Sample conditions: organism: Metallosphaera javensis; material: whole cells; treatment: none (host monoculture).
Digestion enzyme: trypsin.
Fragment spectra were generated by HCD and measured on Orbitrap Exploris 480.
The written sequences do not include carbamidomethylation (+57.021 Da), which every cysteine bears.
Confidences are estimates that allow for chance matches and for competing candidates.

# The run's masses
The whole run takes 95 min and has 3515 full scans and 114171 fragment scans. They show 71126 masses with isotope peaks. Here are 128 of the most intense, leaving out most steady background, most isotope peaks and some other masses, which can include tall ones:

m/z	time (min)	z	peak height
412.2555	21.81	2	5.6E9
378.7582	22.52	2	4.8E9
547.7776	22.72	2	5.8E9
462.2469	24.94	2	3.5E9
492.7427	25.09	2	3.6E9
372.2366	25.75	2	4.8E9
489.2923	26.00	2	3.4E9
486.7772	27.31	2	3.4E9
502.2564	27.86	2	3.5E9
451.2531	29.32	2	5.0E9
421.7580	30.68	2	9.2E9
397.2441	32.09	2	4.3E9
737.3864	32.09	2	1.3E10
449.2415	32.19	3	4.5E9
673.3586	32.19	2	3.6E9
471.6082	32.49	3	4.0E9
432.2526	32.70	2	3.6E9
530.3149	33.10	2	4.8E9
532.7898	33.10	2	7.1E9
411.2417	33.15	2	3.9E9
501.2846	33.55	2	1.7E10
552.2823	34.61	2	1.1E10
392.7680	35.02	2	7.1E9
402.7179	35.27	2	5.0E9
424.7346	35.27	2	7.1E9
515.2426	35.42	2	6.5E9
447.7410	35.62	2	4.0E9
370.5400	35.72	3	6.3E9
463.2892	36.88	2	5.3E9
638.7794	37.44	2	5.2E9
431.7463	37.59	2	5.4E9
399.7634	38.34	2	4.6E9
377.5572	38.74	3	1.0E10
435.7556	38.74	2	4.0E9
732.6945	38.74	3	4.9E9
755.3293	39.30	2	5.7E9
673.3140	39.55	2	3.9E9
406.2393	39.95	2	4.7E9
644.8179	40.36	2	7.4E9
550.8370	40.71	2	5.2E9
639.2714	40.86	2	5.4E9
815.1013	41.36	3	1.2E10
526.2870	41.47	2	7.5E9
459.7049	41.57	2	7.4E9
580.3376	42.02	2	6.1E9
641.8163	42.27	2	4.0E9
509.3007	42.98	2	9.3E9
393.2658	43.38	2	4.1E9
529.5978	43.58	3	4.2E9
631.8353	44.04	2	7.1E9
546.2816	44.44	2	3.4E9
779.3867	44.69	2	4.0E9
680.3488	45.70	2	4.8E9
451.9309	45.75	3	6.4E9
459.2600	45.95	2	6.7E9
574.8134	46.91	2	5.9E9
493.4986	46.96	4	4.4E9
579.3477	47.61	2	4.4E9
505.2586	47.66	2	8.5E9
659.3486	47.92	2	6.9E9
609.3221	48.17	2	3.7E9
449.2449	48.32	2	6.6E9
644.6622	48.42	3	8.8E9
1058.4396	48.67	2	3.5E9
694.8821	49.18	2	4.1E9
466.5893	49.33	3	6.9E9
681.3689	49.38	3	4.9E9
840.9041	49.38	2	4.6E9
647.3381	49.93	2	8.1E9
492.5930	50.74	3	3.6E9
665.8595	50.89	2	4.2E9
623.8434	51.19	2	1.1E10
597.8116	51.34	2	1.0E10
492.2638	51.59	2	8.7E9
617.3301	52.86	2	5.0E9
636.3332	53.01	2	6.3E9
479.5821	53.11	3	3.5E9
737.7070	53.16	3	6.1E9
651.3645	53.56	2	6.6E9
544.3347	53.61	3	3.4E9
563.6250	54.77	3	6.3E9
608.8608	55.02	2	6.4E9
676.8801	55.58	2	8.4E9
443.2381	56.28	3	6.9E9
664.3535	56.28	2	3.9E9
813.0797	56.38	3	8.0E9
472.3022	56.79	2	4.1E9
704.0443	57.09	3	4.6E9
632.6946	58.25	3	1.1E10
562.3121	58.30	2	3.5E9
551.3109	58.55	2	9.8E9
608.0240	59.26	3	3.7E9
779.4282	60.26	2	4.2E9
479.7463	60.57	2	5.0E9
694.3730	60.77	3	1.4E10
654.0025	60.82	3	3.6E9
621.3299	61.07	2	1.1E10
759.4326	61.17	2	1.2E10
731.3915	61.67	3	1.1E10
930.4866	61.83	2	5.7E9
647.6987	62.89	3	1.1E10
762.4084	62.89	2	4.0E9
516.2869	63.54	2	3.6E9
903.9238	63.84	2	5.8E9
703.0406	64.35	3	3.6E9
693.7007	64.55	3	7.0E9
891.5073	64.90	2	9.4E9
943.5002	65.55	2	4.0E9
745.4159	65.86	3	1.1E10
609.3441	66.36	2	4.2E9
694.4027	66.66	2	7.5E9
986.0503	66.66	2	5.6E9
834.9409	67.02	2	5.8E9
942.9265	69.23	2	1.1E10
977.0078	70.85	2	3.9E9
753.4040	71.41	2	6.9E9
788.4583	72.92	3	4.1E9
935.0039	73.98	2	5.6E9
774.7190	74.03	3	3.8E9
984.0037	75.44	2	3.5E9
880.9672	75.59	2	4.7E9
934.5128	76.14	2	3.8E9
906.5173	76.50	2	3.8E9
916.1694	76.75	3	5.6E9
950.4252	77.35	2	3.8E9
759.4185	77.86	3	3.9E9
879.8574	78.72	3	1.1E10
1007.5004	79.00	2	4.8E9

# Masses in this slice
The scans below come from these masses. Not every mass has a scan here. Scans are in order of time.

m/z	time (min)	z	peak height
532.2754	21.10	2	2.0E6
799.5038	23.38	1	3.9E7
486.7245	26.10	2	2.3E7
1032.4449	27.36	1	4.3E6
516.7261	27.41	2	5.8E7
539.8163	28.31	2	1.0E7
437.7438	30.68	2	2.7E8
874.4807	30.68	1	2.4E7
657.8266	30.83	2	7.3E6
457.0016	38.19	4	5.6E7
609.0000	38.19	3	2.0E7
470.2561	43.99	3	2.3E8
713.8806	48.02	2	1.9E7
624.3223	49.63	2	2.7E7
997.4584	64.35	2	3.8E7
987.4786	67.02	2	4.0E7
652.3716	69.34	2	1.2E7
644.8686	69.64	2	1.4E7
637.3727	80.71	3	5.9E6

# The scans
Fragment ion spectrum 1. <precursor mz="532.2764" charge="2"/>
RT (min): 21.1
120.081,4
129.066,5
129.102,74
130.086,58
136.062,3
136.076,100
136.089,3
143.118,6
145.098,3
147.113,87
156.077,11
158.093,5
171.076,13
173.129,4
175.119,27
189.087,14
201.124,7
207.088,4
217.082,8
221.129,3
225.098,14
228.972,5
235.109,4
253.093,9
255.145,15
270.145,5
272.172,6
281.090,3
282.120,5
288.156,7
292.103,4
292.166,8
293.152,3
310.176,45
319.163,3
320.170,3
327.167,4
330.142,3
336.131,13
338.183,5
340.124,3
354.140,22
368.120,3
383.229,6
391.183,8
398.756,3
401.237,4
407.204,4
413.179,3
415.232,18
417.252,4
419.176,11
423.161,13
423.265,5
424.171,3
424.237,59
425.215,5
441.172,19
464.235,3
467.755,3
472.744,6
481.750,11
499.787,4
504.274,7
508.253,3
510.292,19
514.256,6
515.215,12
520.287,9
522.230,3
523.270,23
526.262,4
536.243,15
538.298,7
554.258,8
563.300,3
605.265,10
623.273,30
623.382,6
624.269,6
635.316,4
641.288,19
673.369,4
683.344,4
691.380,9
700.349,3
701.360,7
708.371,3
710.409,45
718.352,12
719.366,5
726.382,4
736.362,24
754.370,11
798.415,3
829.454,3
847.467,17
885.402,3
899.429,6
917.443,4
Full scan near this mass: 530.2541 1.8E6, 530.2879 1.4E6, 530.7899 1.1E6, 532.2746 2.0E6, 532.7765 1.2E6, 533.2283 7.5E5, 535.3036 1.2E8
Potential peptides:
1. TDHSISLYK 99%
What each peak is: 129.102 is y1-H2O+ | 130.086 is y1-NH3+ | 136.076 is Imm-Y | 147.113 is y1+ | 173.129 is int SI-CO | 189.087 is a2+ | 201.124 is int SI | 207.088 is int HS-H2O | 217.082 is b2+ | 225.098 is int HS | 253.093 is int DH | 270.145 is int SIS-H2O | 288.156 is int SIS | 292.166 is y2-H2O+ | 293.152 is y2-NH3+ | 310.176 is y2+ | 320.170 is int HSI-H2O | 336.131 is b3-H2O+ | 338.183 is int HSI | 340.124 is int DHS | 354.140 is b3+ | 401.237 is int SISL | 413.179 is a4+ | 415.232 is y7-H2O++ | 423.161 is b4-H2O+ | 423.265 is y3+ | 424.237 is y7++ | 425.215 is int HSIS | 441.172 is b4+ | 472.744 is y8-H2O++ | 481.750 is y8++ | 510.292 is y4+ | 523.270 is prec-H2O++ | 526.262 is a5+ | 536.243 is b5-H2O+ | 554.258 is b5+ | 623.273 is b6-H2O+ | 623.382 is y5+ | 641.288 is b6+ | 710.409 is y6+ | 726.382 is a7+ | 736.362 is b7-H2O+ | 754.370 is b7+ | 829.454 is y7-H2O+ | 847.467 is y7+ | 899.429 is b8-H2O+ | 917.443 is b8+

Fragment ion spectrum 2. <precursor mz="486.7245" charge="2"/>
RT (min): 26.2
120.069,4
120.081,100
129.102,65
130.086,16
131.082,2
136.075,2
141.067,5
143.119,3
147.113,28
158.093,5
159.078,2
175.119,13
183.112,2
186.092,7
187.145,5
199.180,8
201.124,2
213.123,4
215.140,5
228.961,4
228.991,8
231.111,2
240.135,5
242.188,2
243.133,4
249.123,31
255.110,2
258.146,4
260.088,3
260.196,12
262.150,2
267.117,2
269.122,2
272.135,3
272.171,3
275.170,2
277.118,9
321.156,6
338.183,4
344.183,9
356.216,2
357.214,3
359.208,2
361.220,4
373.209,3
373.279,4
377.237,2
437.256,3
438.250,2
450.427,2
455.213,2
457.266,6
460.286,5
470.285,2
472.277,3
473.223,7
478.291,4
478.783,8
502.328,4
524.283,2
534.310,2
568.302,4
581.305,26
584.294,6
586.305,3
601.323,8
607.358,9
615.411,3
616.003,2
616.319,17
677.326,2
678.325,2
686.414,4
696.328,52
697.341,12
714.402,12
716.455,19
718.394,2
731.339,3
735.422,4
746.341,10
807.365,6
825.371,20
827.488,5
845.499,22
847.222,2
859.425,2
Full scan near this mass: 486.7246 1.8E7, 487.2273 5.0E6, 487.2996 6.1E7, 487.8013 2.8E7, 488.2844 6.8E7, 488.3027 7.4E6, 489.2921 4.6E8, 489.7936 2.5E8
Potential peptides:
1. FEDGSVYR 99%
What each peak is: 120.081 is Imm-F | 136.075 is Imm-Y | 158.093 is y1-NH3+ | 175.119 is y1+ | 249.123 is a2+ | 260.088 is int DGS | 277.118 is b2+ | 321.156 is y2-NH3+ | 338.183 is y2+ | 437.256 is y3+ | 524.283 is y4+ | 581.305 is y5+ | 678.325 is y6-H2O+ | 696.328 is y6+ | 807.365 is y7-H2O+ | 825.371 is y7+
Probably co-isolated: KETIEIIK [z=2] - 147.113 is y1+ | 258.146 is b2+ | 260.196 is y2+ | 373.279 is y3+ | 472.277 is b4+ | 601.323 is b5+ | 615.411 is y5+ | 714.402 is b6+ | 716.455 is y6+ | 827.488 is b7+ | 845.499 is y7+

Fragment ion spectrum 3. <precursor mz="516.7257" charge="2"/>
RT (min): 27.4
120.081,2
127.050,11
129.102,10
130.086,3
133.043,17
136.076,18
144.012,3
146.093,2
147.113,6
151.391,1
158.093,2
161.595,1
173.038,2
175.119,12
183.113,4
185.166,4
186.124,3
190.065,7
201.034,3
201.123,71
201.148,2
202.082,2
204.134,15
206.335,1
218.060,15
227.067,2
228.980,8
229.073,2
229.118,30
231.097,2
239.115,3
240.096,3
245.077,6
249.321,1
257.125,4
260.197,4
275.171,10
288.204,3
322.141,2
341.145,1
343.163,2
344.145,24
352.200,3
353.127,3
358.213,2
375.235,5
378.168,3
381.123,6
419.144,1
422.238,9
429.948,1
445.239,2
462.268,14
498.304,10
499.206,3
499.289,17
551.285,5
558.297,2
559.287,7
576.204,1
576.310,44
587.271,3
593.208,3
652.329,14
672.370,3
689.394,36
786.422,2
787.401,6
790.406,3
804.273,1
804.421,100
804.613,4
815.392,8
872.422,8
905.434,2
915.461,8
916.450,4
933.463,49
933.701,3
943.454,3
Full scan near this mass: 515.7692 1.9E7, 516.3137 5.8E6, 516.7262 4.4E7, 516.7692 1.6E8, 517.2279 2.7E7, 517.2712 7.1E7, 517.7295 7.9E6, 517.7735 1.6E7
Potential peptides:
1. CGYTEFAGK 99%
What each peak is: 120.081 is Imm-F | 129.102 is y1-H2O+ | 130.086 is y1-NH3+ | 133.043 is a1+ | 136.076 is Imm-Y | 147.113 is y1+ | 186.124 is y2-H2O+ | 190.065 is a2+ | 204.134 is y2+ | 218.060 is b2+ | 275.171 is y3+ | 322.141 is int GYT | 353.127 is a3+ | 378.168 is int TEF | 381.123 is b3+ | 422.238 is y4+ | 551.285 is y5+ | 593.208 is b5-H2O+ | 652.329 is y6+ | 815.392 is y7+ | 872.422 is y8+

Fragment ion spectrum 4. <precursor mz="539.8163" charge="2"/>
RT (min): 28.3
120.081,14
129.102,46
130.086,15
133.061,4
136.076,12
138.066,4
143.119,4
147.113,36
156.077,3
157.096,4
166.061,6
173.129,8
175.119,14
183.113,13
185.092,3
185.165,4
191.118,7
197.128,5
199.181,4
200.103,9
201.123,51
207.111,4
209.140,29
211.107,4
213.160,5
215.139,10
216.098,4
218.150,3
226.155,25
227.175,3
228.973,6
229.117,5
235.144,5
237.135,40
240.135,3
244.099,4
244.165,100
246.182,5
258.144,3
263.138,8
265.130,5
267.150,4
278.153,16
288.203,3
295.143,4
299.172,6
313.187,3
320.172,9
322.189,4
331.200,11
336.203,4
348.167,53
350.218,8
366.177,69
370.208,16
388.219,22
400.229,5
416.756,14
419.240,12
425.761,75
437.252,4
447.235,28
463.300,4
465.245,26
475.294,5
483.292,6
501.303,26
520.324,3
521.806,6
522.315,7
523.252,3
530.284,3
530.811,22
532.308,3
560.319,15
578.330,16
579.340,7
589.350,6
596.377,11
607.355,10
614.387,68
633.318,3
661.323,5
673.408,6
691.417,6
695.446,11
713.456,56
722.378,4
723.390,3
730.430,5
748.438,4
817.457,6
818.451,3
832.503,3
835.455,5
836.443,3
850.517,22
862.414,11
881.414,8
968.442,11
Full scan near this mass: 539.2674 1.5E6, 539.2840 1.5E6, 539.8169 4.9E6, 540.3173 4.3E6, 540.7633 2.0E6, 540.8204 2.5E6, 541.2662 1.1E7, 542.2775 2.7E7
Potential peptides:
1. EVHVLIGSPK 99%
What each peak is: 129.102 is y1-H2O+ | 130.086 is y1-NH3+ | 147.113 is y1+ | 157.096 is int SP-CO | 185.092 is int SP | 185.165 is int VL-CO | 199.181 is int LI-CO | 201.123 is a2+ | 209.140 is int VH-CO | 211.107 is b2-H2O+ | 213.160 is int VL | 226.155 is y2-H2O+ | 227.175 is int LI | 229.117 is b2+ | 237.135 is int VH | 240.135 is int IGS-H2O | 244.165 is y2+ | 258.144 is int IGS | 313.187 is y3-H2O+ | 331.200 is y3+ | 336.203 is int VHV | 348.167 is b3-H2O+ | 350.218 is int HVL | 366.177 is b3+ | 370.208 is y4-H2O+ | 388.219 is y4+ | 416.756 is y8-H2O++ | 425.761 is y8++ | 437.252 is a4+ | 447.235 is b4-H2O+ | 463.300 is int HVLI | 465.245 is b4+ | 475.294 is y9++ | 483.292 is y5-H2O+ | 501.303 is y5+ | 530.811 is prec-H2O++ | 560.319 is b5-H2O+ | 578.330 is b5+ | 596.377 is y6-H2O+ | 614.387 is y6+ | 673.408 is b6-H2O+ | 691.417 is b6+ | 695.446 is y7-H2O+ | 713.456 is y7+ | 730.430 is b7-H2O+ | 748.438 is b7+ | 817.457 is b8-H2O+ | 832.503 is y8-H2O+ | 850.517 is y8+

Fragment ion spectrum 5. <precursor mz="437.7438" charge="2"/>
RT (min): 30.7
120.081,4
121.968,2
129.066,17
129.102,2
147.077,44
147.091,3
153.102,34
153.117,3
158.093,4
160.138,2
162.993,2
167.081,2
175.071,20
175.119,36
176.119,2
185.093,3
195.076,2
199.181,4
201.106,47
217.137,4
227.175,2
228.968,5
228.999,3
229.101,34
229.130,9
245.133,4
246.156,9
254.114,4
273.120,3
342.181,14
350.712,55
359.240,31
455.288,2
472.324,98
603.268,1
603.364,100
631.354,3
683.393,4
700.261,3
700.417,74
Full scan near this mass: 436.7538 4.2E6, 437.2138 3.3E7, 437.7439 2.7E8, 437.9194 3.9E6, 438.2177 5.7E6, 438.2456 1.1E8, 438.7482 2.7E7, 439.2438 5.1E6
Potential peptides:
1. SSPMLIAR 98%
What each peak is: 147.077 is a2+ | 158.093 is y1-NH3+ | 167.081 is int SP-H2O | 175.071 is b2+ | 175.119 is y1+ | 185.093 is int SP | 199.181 is int LI-CO | 201.106 is int PM-CO | 217.137 is int ML-CO | 227.175 is int LI | 229.101 is int PM | 229.130 is y2-NH3+ | 245.133 is int ML | 246.156 is y2+ | 254.114 is b3-H2O+ | 350.712 is y6++ | 359.240 is y3+ | 472.324 is y4+ | 603.364 is y5+ | 683.393 is y6-NH3+ | 700.417 is y6+

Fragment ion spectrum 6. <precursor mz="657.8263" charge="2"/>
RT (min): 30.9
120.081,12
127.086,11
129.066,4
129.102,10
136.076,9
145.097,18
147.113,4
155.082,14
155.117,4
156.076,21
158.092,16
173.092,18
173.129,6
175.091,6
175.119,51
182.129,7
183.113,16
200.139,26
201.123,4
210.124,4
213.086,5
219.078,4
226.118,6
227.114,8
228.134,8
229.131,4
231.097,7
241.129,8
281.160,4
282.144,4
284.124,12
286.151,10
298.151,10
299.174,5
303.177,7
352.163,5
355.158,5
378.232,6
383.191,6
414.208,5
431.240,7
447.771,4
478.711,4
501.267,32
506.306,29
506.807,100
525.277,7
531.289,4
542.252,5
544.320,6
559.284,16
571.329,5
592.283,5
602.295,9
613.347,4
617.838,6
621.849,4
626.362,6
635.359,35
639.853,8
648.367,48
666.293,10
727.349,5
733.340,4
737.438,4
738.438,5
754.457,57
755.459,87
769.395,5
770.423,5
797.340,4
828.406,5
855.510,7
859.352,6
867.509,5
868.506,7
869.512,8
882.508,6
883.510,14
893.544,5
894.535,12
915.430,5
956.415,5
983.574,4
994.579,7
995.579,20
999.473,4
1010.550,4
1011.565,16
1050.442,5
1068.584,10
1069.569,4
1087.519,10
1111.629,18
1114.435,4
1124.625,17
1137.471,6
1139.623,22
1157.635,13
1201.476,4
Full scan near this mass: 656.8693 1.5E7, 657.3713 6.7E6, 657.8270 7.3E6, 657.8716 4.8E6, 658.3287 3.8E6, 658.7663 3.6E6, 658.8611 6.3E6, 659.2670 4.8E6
Potential peptides:
1. QVATSTAMGAVAAH 90%
What each peak is: 156.076 is y1+ | 200.139 is a2+ | 210.124 is b2-H2O+ | 227.114 is y2+ | 228.134 is b2+ | 281.160 is b3-H2O+ | 282.144 is b3-NH3+ | 298.151 is y3+ | 299.174 is b3+ | 383.191 is b4-NH3+ | 525.277 is y6+ | 727.349 is y8+ | 828.406 is y9+ | 915.430 is y10+ | 1087.519 is y12+

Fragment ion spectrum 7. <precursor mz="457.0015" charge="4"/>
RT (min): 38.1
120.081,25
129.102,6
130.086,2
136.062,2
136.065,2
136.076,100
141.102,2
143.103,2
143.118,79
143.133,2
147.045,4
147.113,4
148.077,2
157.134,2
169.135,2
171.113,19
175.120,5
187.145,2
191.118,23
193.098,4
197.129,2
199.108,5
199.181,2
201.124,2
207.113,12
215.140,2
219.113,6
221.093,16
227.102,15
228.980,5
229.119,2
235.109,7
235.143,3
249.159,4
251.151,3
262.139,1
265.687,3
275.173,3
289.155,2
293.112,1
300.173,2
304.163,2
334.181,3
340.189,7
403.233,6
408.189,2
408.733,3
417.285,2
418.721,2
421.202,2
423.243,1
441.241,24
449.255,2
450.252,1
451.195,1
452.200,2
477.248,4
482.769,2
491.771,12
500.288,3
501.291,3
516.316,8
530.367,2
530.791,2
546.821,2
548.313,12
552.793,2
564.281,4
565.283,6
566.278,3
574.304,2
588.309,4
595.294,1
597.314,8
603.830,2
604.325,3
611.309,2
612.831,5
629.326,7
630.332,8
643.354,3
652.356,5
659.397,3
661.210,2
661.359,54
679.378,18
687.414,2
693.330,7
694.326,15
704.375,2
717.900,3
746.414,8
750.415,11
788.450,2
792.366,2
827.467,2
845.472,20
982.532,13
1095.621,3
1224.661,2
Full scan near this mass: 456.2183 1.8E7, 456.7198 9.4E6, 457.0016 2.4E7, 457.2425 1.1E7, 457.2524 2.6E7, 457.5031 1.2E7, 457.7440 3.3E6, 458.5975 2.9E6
Potential peptides:
1. AVYGLPELHAEELKGAK 99%
What each peak is: 129.102 is y1-H2O+ | 130.086 is y1-NH3+ | 136.076 is Imm-Y | 143.118 is a2+ | 147.113 is y1+ | 171.113 is b2+ | 193.098 is int YG-CO | 199.108 is int PE-CO | 201.124 is y2-NH3+ | 221.093 is int YG | 227.102 is int PE | 251.151 is int LH | 275.173 is y3+ | 334.181 is b3+ | 340.189 is int LPE | 423.243 is y8++ | 441.241 is y12+++ | 477.248 is int PELH | 482.769 is y9-H2O++ | 491.771 is y9++ | 548.313 is y10++ | 603.830 is y11-H2O++ | 604.325 is y11-NH3++ | 612.831 is y11++ | 652.356 is y12-H2O++ | 661.359 is y12++ | 717.900 is y13++ | 746.414 is y14++ | 827.467 is y8-H2O+ | 845.472 is y8+ | 982.532 is y9+ | 1095.621 is y10+ | 1224.661 is y11+

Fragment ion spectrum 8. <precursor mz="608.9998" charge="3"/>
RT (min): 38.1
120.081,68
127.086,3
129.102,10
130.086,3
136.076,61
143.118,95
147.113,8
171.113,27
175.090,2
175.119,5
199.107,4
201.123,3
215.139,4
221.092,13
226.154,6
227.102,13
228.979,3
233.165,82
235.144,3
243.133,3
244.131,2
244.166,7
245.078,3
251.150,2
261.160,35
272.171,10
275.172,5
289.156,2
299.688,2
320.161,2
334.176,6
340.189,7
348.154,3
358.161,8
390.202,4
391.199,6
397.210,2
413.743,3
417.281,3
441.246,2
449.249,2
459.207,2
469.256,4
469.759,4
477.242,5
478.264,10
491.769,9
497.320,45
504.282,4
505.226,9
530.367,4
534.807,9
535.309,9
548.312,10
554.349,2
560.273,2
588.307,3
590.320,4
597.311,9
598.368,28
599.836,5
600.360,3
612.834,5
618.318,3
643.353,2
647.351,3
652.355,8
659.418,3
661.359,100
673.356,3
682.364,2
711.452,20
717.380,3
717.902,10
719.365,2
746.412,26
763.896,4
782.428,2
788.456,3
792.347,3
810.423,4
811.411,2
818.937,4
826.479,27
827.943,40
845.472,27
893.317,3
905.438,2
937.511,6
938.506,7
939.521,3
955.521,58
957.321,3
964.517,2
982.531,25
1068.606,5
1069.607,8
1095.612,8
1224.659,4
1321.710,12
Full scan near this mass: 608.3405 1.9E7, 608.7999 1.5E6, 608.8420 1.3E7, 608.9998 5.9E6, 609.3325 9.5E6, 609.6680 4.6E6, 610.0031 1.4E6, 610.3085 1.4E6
The same neutral mass as scan 7, in a different charge state and at about the same time. The peaks in common include that scan's y9++, y10+, y10++, y11+, y11++, y12++, y13++ and y14++.
Potential peptides:
1. AVYGLPELHAEELKGAK 99%
What each peak is: 129.102 is y1-H2O+ | 130.086 is y1-NH3+ | 136.076 is Imm-Y | 143.118 is a2+ | 147.113 is y1+ | 171.113 is b2+ | 199.107 is int PE-CO | 201.123 is y2-NH3+ | 215.139 is int EL-CO | 221.092 is int YG | 227.102 is int PE | 243.133 is int EL | 251.150 is int LH | 275.172 is y3+ | 320.161 is int VYG | 334.176 is b3+ | 340.189 is int LPE | 391.199 is b4+ | 397.210 is int GLPE | 477.242 is int PELH | 491.769 is y9++ | 504.282 is b5+ | 548.312 is y10++ | 612.834 is y11++ | 652.355 is y12-H2O++ | 661.359 is y12++ | 717.902 is y13++ | 746.412 is y14++ | 818.937 is y15-H2O++ | 827.943 is y15++ | 845.472 is y8+ | 964.517 is y9-H2O+ | 982.531 is y9+ | 1095.612 is y10+ | 1224.659 is y11+ | 1321.710 is y12+
Probably co-isolated: FLEDLTPKPR [z=2] - 175.119 is y1+ | 261.160 is b2+ | 272.171 is y2+ | 390.202 is b3+ | 497.320 is y4+ | 505.226 is b4+ | 598.368 is y5+ | 618.318 is b5+ | 711.452 is y6+ | 719.365 is b6+ | 826.479 is y7+ | 955.521 is y8+ | 1068.606 is y9+

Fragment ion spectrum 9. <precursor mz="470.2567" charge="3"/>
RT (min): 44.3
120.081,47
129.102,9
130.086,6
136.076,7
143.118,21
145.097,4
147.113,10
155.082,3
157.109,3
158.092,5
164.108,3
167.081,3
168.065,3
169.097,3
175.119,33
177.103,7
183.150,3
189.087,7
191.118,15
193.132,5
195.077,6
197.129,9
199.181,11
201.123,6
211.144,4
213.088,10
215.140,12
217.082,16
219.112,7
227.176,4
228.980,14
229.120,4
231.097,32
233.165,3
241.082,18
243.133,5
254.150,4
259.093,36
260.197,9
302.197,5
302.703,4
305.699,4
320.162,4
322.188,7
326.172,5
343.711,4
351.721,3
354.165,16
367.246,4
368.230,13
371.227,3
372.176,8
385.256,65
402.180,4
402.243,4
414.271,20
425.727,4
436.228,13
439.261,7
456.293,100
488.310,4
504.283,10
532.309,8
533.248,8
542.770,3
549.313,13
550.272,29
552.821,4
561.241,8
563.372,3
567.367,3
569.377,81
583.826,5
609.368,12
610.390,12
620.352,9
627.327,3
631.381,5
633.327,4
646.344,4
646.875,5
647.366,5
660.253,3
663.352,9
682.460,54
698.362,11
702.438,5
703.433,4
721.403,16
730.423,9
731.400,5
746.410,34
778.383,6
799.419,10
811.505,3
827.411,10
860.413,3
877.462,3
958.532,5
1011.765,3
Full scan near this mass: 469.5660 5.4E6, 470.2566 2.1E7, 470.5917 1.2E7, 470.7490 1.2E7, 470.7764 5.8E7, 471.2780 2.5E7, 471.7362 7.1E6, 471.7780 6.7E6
Potential peptides:
1. LEK[Methyl]FVDINNFR 80%
2. other 20%
What each peak is: 120.081 is Imm-F | 157.109 is y1-H2O+ | 158.092 is y1-NH3+ | 175.119 is y1+ | 215.140 is a2+ | 243.133 is b2+ | 322.188 is y2+ | 436.228 is y3+ | 504.283 is int K[Methyl]FVD | 532.309 is b4+ | 533.248 is y4-NH3+ | 550.272 is y4+ | 583.826 is y9++ | 631.381 is b5+ | 663.352 is y5+ | 746.410 is b6+ | 778.383 is y6+ | 860.413 is y7-NH3+ | 877.462 is y7+

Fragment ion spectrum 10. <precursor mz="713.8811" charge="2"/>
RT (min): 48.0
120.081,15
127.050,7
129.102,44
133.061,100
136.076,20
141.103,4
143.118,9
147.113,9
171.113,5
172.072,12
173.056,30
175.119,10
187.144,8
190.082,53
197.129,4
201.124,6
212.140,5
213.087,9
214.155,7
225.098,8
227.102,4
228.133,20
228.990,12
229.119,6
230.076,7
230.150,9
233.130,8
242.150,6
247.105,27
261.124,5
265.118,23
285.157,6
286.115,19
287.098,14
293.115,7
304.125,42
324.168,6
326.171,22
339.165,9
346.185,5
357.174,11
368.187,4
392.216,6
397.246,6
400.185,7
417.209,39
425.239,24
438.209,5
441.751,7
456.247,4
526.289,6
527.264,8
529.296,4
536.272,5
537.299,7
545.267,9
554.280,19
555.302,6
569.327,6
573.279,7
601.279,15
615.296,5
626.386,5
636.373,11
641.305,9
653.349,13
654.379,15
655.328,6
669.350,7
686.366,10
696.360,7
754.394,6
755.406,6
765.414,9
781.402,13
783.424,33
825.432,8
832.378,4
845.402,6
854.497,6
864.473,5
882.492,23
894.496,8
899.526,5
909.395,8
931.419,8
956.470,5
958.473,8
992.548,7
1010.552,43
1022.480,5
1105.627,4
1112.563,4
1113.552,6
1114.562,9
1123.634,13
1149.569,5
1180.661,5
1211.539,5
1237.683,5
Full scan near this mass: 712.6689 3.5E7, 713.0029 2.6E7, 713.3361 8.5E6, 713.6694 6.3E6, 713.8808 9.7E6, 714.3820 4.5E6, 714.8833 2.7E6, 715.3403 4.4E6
Potential peptides:
1. KTPDIVEVQIGGGN 99%
What each peak is: 133.061 is y1+ | 143.118 is int IG-CO | 171.113 is int IG | 172.072 is y2-H2O+ | 173.056 is y2-NH3+ | 190.082 is y2+ | 201.124 is int DI-CO | 212.140 is b2-H2O+ | 213.087 is int PD | 214.155 is int QI-CO | 228.133 is int VQ | 229.119 is int DI | 230.076 is y3-NH3+ | 230.150 is b2+ | 242.150 is int QI | 247.105 is y3+ | 285.157 is int IGGG | 286.115 is y4-H2O+ | 287.098 is y4-NH3+ | 304.125 is y4+ | 326.171 is int PDI | 339.165 is int EVQ-H2O | 357.174 is int EVQ | 392.216 is b7++ | 400.185 is y5-NH3+ | 417.209 is y5+ | 425.239 is int PDIV | 441.751 is b8++ | 456.247 is int VEVQ | 537.299 is b5-H2O+ | 545.267 is y6+ | 554.280 is int PDIVE | 626.386 is a6+ | 636.373 is b6-H2O+ | 653.349 is int PDIVEV | 654.379 is b6+ | 765.414 is b7-H2O+ | 783.424 is b7+ | 854.497 is a8+ | 882.492 is b8+ | 992.548 is b9-H2O+ | 1010.552 is b9+ | 1105.627 is b10-H2O+ | 1123.634 is b10+ | 1180.661 is b11+ | 1237.683 is b12+

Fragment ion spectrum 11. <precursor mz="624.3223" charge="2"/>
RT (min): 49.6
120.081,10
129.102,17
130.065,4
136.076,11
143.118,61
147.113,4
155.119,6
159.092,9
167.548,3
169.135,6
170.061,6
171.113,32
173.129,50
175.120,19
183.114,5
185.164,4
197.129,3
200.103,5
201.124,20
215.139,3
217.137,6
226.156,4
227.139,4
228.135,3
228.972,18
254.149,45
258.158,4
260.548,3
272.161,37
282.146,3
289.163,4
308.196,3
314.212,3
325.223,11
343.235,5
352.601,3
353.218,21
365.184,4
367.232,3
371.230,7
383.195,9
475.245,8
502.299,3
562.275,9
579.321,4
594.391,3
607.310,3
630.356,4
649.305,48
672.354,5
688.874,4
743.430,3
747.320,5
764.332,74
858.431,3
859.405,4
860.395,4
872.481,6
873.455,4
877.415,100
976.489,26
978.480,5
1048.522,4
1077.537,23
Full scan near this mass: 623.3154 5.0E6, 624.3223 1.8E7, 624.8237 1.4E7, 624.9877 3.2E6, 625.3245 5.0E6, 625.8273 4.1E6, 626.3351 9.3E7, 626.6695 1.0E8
Potential peptides:
1. GITVLDSSWNR 99%
What each peak is: 143.118 is a2+ | 159.092 is Imm-W | 171.113 is b2+ | 173.129 is int TV-CO | 175.120 is y1+ | 183.114 is int TV-H2O | 197.129 is int IT-H2O | 201.124 is int TV | 215.139 is int IT | 254.149 is b3-H2O+ | 272.161 is b3+ | 289.163 is y2+ | 343.235 is a4+ | 353.218 is b4-H2O+ | 371.230 is b4+ | 475.245 is y3+ | 562.275 is y4+ | 649.305 is y5+ | 764.332 is y6+ | 859.405 is y7-H2O+ | 860.395 is y7-NH3+ | 877.415 is y7+ | 976.489 is y8+ | 1077.537 is y9+

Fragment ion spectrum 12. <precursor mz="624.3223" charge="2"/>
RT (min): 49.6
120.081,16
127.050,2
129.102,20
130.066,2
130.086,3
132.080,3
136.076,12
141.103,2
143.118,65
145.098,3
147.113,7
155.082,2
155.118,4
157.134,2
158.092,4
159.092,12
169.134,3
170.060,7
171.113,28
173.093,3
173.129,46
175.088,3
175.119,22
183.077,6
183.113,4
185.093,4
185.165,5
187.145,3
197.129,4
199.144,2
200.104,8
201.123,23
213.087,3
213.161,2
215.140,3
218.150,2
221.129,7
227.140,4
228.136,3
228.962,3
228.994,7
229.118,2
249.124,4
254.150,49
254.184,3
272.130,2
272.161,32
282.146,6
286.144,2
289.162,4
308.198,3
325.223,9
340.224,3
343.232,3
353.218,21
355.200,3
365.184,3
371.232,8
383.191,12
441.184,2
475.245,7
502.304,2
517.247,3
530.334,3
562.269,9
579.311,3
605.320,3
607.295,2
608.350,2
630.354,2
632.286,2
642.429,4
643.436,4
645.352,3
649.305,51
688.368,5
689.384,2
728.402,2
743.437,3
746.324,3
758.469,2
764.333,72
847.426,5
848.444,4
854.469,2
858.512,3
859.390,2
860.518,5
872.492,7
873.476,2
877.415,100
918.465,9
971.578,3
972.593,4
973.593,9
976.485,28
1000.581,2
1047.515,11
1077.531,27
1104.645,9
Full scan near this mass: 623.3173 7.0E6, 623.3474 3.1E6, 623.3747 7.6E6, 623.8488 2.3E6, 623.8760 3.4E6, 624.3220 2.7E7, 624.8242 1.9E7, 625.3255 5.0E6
Same precursor as scan 11 and at about the same time. Shared peaks include that scan's y2+, y3+, y4+, y5+, y6+, y7+, y8+ and y9+.
Potential peptides:
1. GITVLDSSWNR 99%
What each peak is: 143.118 is a2+ | 158.092 is y1-NH3+ | 159.092 is Imm-W | 171.113 is b2+ | 173.129 is int TV-CO | 175.119 is y1+ | 183.113 is int TV-H2O | 185.165 is int VL-CO | 187.145 is int IT-CO | 197.129 is int IT-H2O | 201.123 is int TV | 213.161 is int VL | 215.140 is int IT | 229.118 is int LD | 254.150 is b3-H2O+ | 272.161 is b3+ | 289.162 is y2+ | 343.232 is a4+ | 353.218 is b4-H2O+ | 371.232 is b4+ | 475.245 is y3+ | 562.269 is y4+ | 632.286 is y5-NH3+ | 649.305 is y5+ | 746.324 is y6-H2O+ | 764.333 is y6+ | 877.415 is y7+ | 976.485 is y8+ | 1077.531 is y9+

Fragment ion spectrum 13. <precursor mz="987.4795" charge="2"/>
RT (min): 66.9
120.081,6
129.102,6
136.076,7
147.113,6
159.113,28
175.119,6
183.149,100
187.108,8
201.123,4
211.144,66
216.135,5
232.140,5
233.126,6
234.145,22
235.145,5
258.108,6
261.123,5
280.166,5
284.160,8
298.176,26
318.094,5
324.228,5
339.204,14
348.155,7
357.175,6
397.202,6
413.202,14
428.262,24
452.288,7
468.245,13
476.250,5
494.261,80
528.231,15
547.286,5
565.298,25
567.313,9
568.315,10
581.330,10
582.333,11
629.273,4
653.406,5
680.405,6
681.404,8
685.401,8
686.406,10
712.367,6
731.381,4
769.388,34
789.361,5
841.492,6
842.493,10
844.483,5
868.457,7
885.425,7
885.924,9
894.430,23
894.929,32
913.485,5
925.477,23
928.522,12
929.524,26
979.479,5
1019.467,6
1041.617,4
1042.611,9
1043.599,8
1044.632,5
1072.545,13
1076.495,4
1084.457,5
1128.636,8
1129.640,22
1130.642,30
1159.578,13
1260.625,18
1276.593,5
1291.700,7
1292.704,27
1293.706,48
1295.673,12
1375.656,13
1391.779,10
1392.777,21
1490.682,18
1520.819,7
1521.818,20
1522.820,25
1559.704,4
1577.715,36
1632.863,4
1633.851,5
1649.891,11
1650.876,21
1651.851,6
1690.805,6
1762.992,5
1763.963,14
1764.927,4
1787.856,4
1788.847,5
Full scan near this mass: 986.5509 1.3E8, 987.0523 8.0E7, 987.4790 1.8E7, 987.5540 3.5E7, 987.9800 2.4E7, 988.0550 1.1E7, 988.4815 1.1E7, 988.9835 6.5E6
Potential peptides:
1. SVPLSN[Deamidated]DTSFGVGFAPYSK 99%
What each peak is: 120.081 is Imm-F | 129.102 is y1-H2O+ | 136.076 is Imm-Y | 147.113 is y1+ | 159.113 is a2+ | 187.108 is b2+ | 216.135 is y2-H2O+ | 234.145 is y2+ | 280.166 is int PLS-H2O | 284.160 is b3+ | 298.176 is int PLS | 318.094 is int SN[Deamidated]D | 348.155 is int PYS | 413.202 is int PLSN[Deamidated] | 476.250 is y4-H2O+ | 494.261 is y4+ | 528.231 is int PLSN[Deamidated]D | 547.286 is y5-H2O+ | 565.298 is y5+ | 712.367 is y6+ | 769.388 is y7+ | 789.361 is y15++ | 868.457 is y8+ | 885.425 is y17-H2O++ | 885.924 is y17-H2O++ iso1 | 894.430 is y17++ | 894.929 is y17++ iso1 | 925.477 is y9+ | 1072.545 is y10+ | 1159.578 is y11+ | 1260.625 is y12+ | 1375.656 is y13+ | 1490.682 is y14+ | 1559.704 is y15-H2O+ | 1577.715 is y15+ | 1690.805 is y16+ | 1787.856 is y17+ | 1788.847 is y17+ iso1

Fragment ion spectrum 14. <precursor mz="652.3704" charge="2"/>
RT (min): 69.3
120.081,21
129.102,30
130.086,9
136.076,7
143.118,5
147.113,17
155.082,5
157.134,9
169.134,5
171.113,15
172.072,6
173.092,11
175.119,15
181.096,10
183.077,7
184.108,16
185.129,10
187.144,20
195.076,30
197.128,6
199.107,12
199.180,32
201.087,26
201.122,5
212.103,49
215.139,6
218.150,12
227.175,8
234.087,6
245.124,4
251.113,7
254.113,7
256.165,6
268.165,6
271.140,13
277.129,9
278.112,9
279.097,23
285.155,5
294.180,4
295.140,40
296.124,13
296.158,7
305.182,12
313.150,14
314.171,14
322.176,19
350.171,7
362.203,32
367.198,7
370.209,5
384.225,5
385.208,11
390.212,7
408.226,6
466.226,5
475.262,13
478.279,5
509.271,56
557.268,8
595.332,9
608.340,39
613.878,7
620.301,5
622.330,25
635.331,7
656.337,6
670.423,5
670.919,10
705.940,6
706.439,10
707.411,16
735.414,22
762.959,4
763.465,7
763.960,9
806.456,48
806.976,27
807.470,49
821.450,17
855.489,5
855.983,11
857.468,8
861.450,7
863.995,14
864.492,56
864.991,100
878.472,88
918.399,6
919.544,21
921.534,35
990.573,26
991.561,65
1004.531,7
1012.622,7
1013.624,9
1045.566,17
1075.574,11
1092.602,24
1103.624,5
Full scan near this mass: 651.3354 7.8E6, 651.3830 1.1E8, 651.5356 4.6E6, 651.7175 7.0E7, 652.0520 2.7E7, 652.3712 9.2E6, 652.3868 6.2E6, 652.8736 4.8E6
Potential peptides:
1. EAIALALFGGVSR 99%
What each peak is: 120.081 is Imm-F | 173.092 is a2+ | 175.119 is y1+ | 183.077 is b2-H2O+ | 201.087 is b2+ | 245.124 is y2-NH3+ | 296.158 is b3-H2O+ | 314.171 is b3+ | 367.198 is b4-H2O+ | 385.208 is b4+ | 475.262 is y5+ | 622.330 is y6+ | 735.414 is y7+ | 806.456 is y8+ | 919.544 is y9+ | 990.573 is y10+

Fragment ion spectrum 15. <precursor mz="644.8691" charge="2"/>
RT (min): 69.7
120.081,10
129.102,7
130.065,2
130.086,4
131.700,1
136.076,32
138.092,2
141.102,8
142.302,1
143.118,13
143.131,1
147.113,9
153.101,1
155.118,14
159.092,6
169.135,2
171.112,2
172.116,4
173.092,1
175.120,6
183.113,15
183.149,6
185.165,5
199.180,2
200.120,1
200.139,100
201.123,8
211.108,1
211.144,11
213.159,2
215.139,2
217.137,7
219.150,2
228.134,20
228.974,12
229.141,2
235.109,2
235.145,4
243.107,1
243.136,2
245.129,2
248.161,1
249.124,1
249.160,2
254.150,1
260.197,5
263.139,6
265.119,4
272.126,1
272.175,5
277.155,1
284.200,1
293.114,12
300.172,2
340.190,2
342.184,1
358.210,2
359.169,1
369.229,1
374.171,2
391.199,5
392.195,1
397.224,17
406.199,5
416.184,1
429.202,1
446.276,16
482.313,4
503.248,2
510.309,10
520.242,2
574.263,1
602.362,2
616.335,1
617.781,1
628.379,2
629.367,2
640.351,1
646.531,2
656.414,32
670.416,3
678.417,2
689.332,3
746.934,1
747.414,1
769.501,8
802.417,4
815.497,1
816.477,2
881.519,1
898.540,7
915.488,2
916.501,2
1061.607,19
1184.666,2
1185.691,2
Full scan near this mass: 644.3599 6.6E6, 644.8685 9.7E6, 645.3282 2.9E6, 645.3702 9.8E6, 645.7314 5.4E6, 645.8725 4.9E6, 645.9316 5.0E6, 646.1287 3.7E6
Potential peptides:
1. NIYEIPIWIK 99%
What each peak is: 129.102 is y1-H2O+ | 130.086 is y1-NH3+ | 136.076 is Imm-Y | 147.113 is y1+ | 159.092 is Imm-W | 183.149 is int IP-CO | 200.139 is a2+ | 211.108 is b2-NH3+ | 211.144 is int IP | 215.139 is int EI-CO | 228.134 is b2+ | 243.136 is int EI | 249.160 is int IY-CO | 260.197 is y2+ | 265.119 is int YE-CO | 272.175 is int IW-CO | 277.155 is int IY | 293.114 is int YE | 300.172 is int IW | 340.190 is int EIP | 374.171 is b3-NH3+ | 391.199 is b3+ | 397.224 is int PIW | 406.199 is int IYE | 446.276 is y3+ | 503.248 is int YEIP | 510.309 is int IPIW | 520.242 is b4+ | 656.414 is y5+ | 769.501 is y6+ | 881.519 is y7-NH3+ | 898.540 is y7+ | 1061.607 is y8+

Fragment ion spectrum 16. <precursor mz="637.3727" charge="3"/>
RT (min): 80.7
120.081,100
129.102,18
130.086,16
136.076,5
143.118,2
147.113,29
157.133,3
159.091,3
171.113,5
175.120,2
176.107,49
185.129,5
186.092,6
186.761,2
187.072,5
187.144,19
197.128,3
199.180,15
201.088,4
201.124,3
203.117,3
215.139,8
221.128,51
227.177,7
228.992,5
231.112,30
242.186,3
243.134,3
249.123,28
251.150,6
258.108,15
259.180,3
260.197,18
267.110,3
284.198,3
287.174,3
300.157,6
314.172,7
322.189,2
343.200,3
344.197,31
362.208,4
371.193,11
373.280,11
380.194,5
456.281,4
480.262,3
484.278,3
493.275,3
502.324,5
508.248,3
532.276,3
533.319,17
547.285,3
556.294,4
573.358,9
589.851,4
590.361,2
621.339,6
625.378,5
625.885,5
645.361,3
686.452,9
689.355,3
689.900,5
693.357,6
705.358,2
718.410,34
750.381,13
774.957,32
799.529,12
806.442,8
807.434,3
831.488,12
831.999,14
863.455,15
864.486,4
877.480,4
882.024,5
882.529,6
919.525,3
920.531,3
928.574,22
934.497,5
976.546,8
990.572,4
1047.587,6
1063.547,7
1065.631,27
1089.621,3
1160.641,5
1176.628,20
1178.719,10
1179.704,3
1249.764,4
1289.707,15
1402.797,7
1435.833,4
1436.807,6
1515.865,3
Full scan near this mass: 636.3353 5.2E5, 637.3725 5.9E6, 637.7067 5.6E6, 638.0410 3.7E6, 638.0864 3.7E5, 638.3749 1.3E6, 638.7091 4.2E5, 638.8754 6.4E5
Potential peptides: unknown

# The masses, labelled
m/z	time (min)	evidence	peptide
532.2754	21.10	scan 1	TDHSISLYK
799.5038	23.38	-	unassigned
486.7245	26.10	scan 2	FEDGSVYR
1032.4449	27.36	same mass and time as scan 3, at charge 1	CGYTEFAGK
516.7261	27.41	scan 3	CGYTEFAGK
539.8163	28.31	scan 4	EVHVLIGSPK
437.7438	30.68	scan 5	SSPMLIAR
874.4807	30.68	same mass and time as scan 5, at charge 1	SSPMLIAR
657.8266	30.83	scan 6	QVATSTAMGAVAAH
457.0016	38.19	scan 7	AVYGLPELHAEELKGAK
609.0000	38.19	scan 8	AVYGLPELHAEELKGAK
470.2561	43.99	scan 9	LEK[Methyl]FVDINNFR (uncertain)
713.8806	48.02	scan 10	KTPDIVEVQIGGGN
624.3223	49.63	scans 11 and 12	GITVLDSSWNR
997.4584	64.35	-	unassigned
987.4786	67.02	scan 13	SVPLSN[Deamidated]DTSFGVGFAPYSK
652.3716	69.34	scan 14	EAIALALFGGVSR
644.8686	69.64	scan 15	NIYEIPIWIK
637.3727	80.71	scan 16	unassigned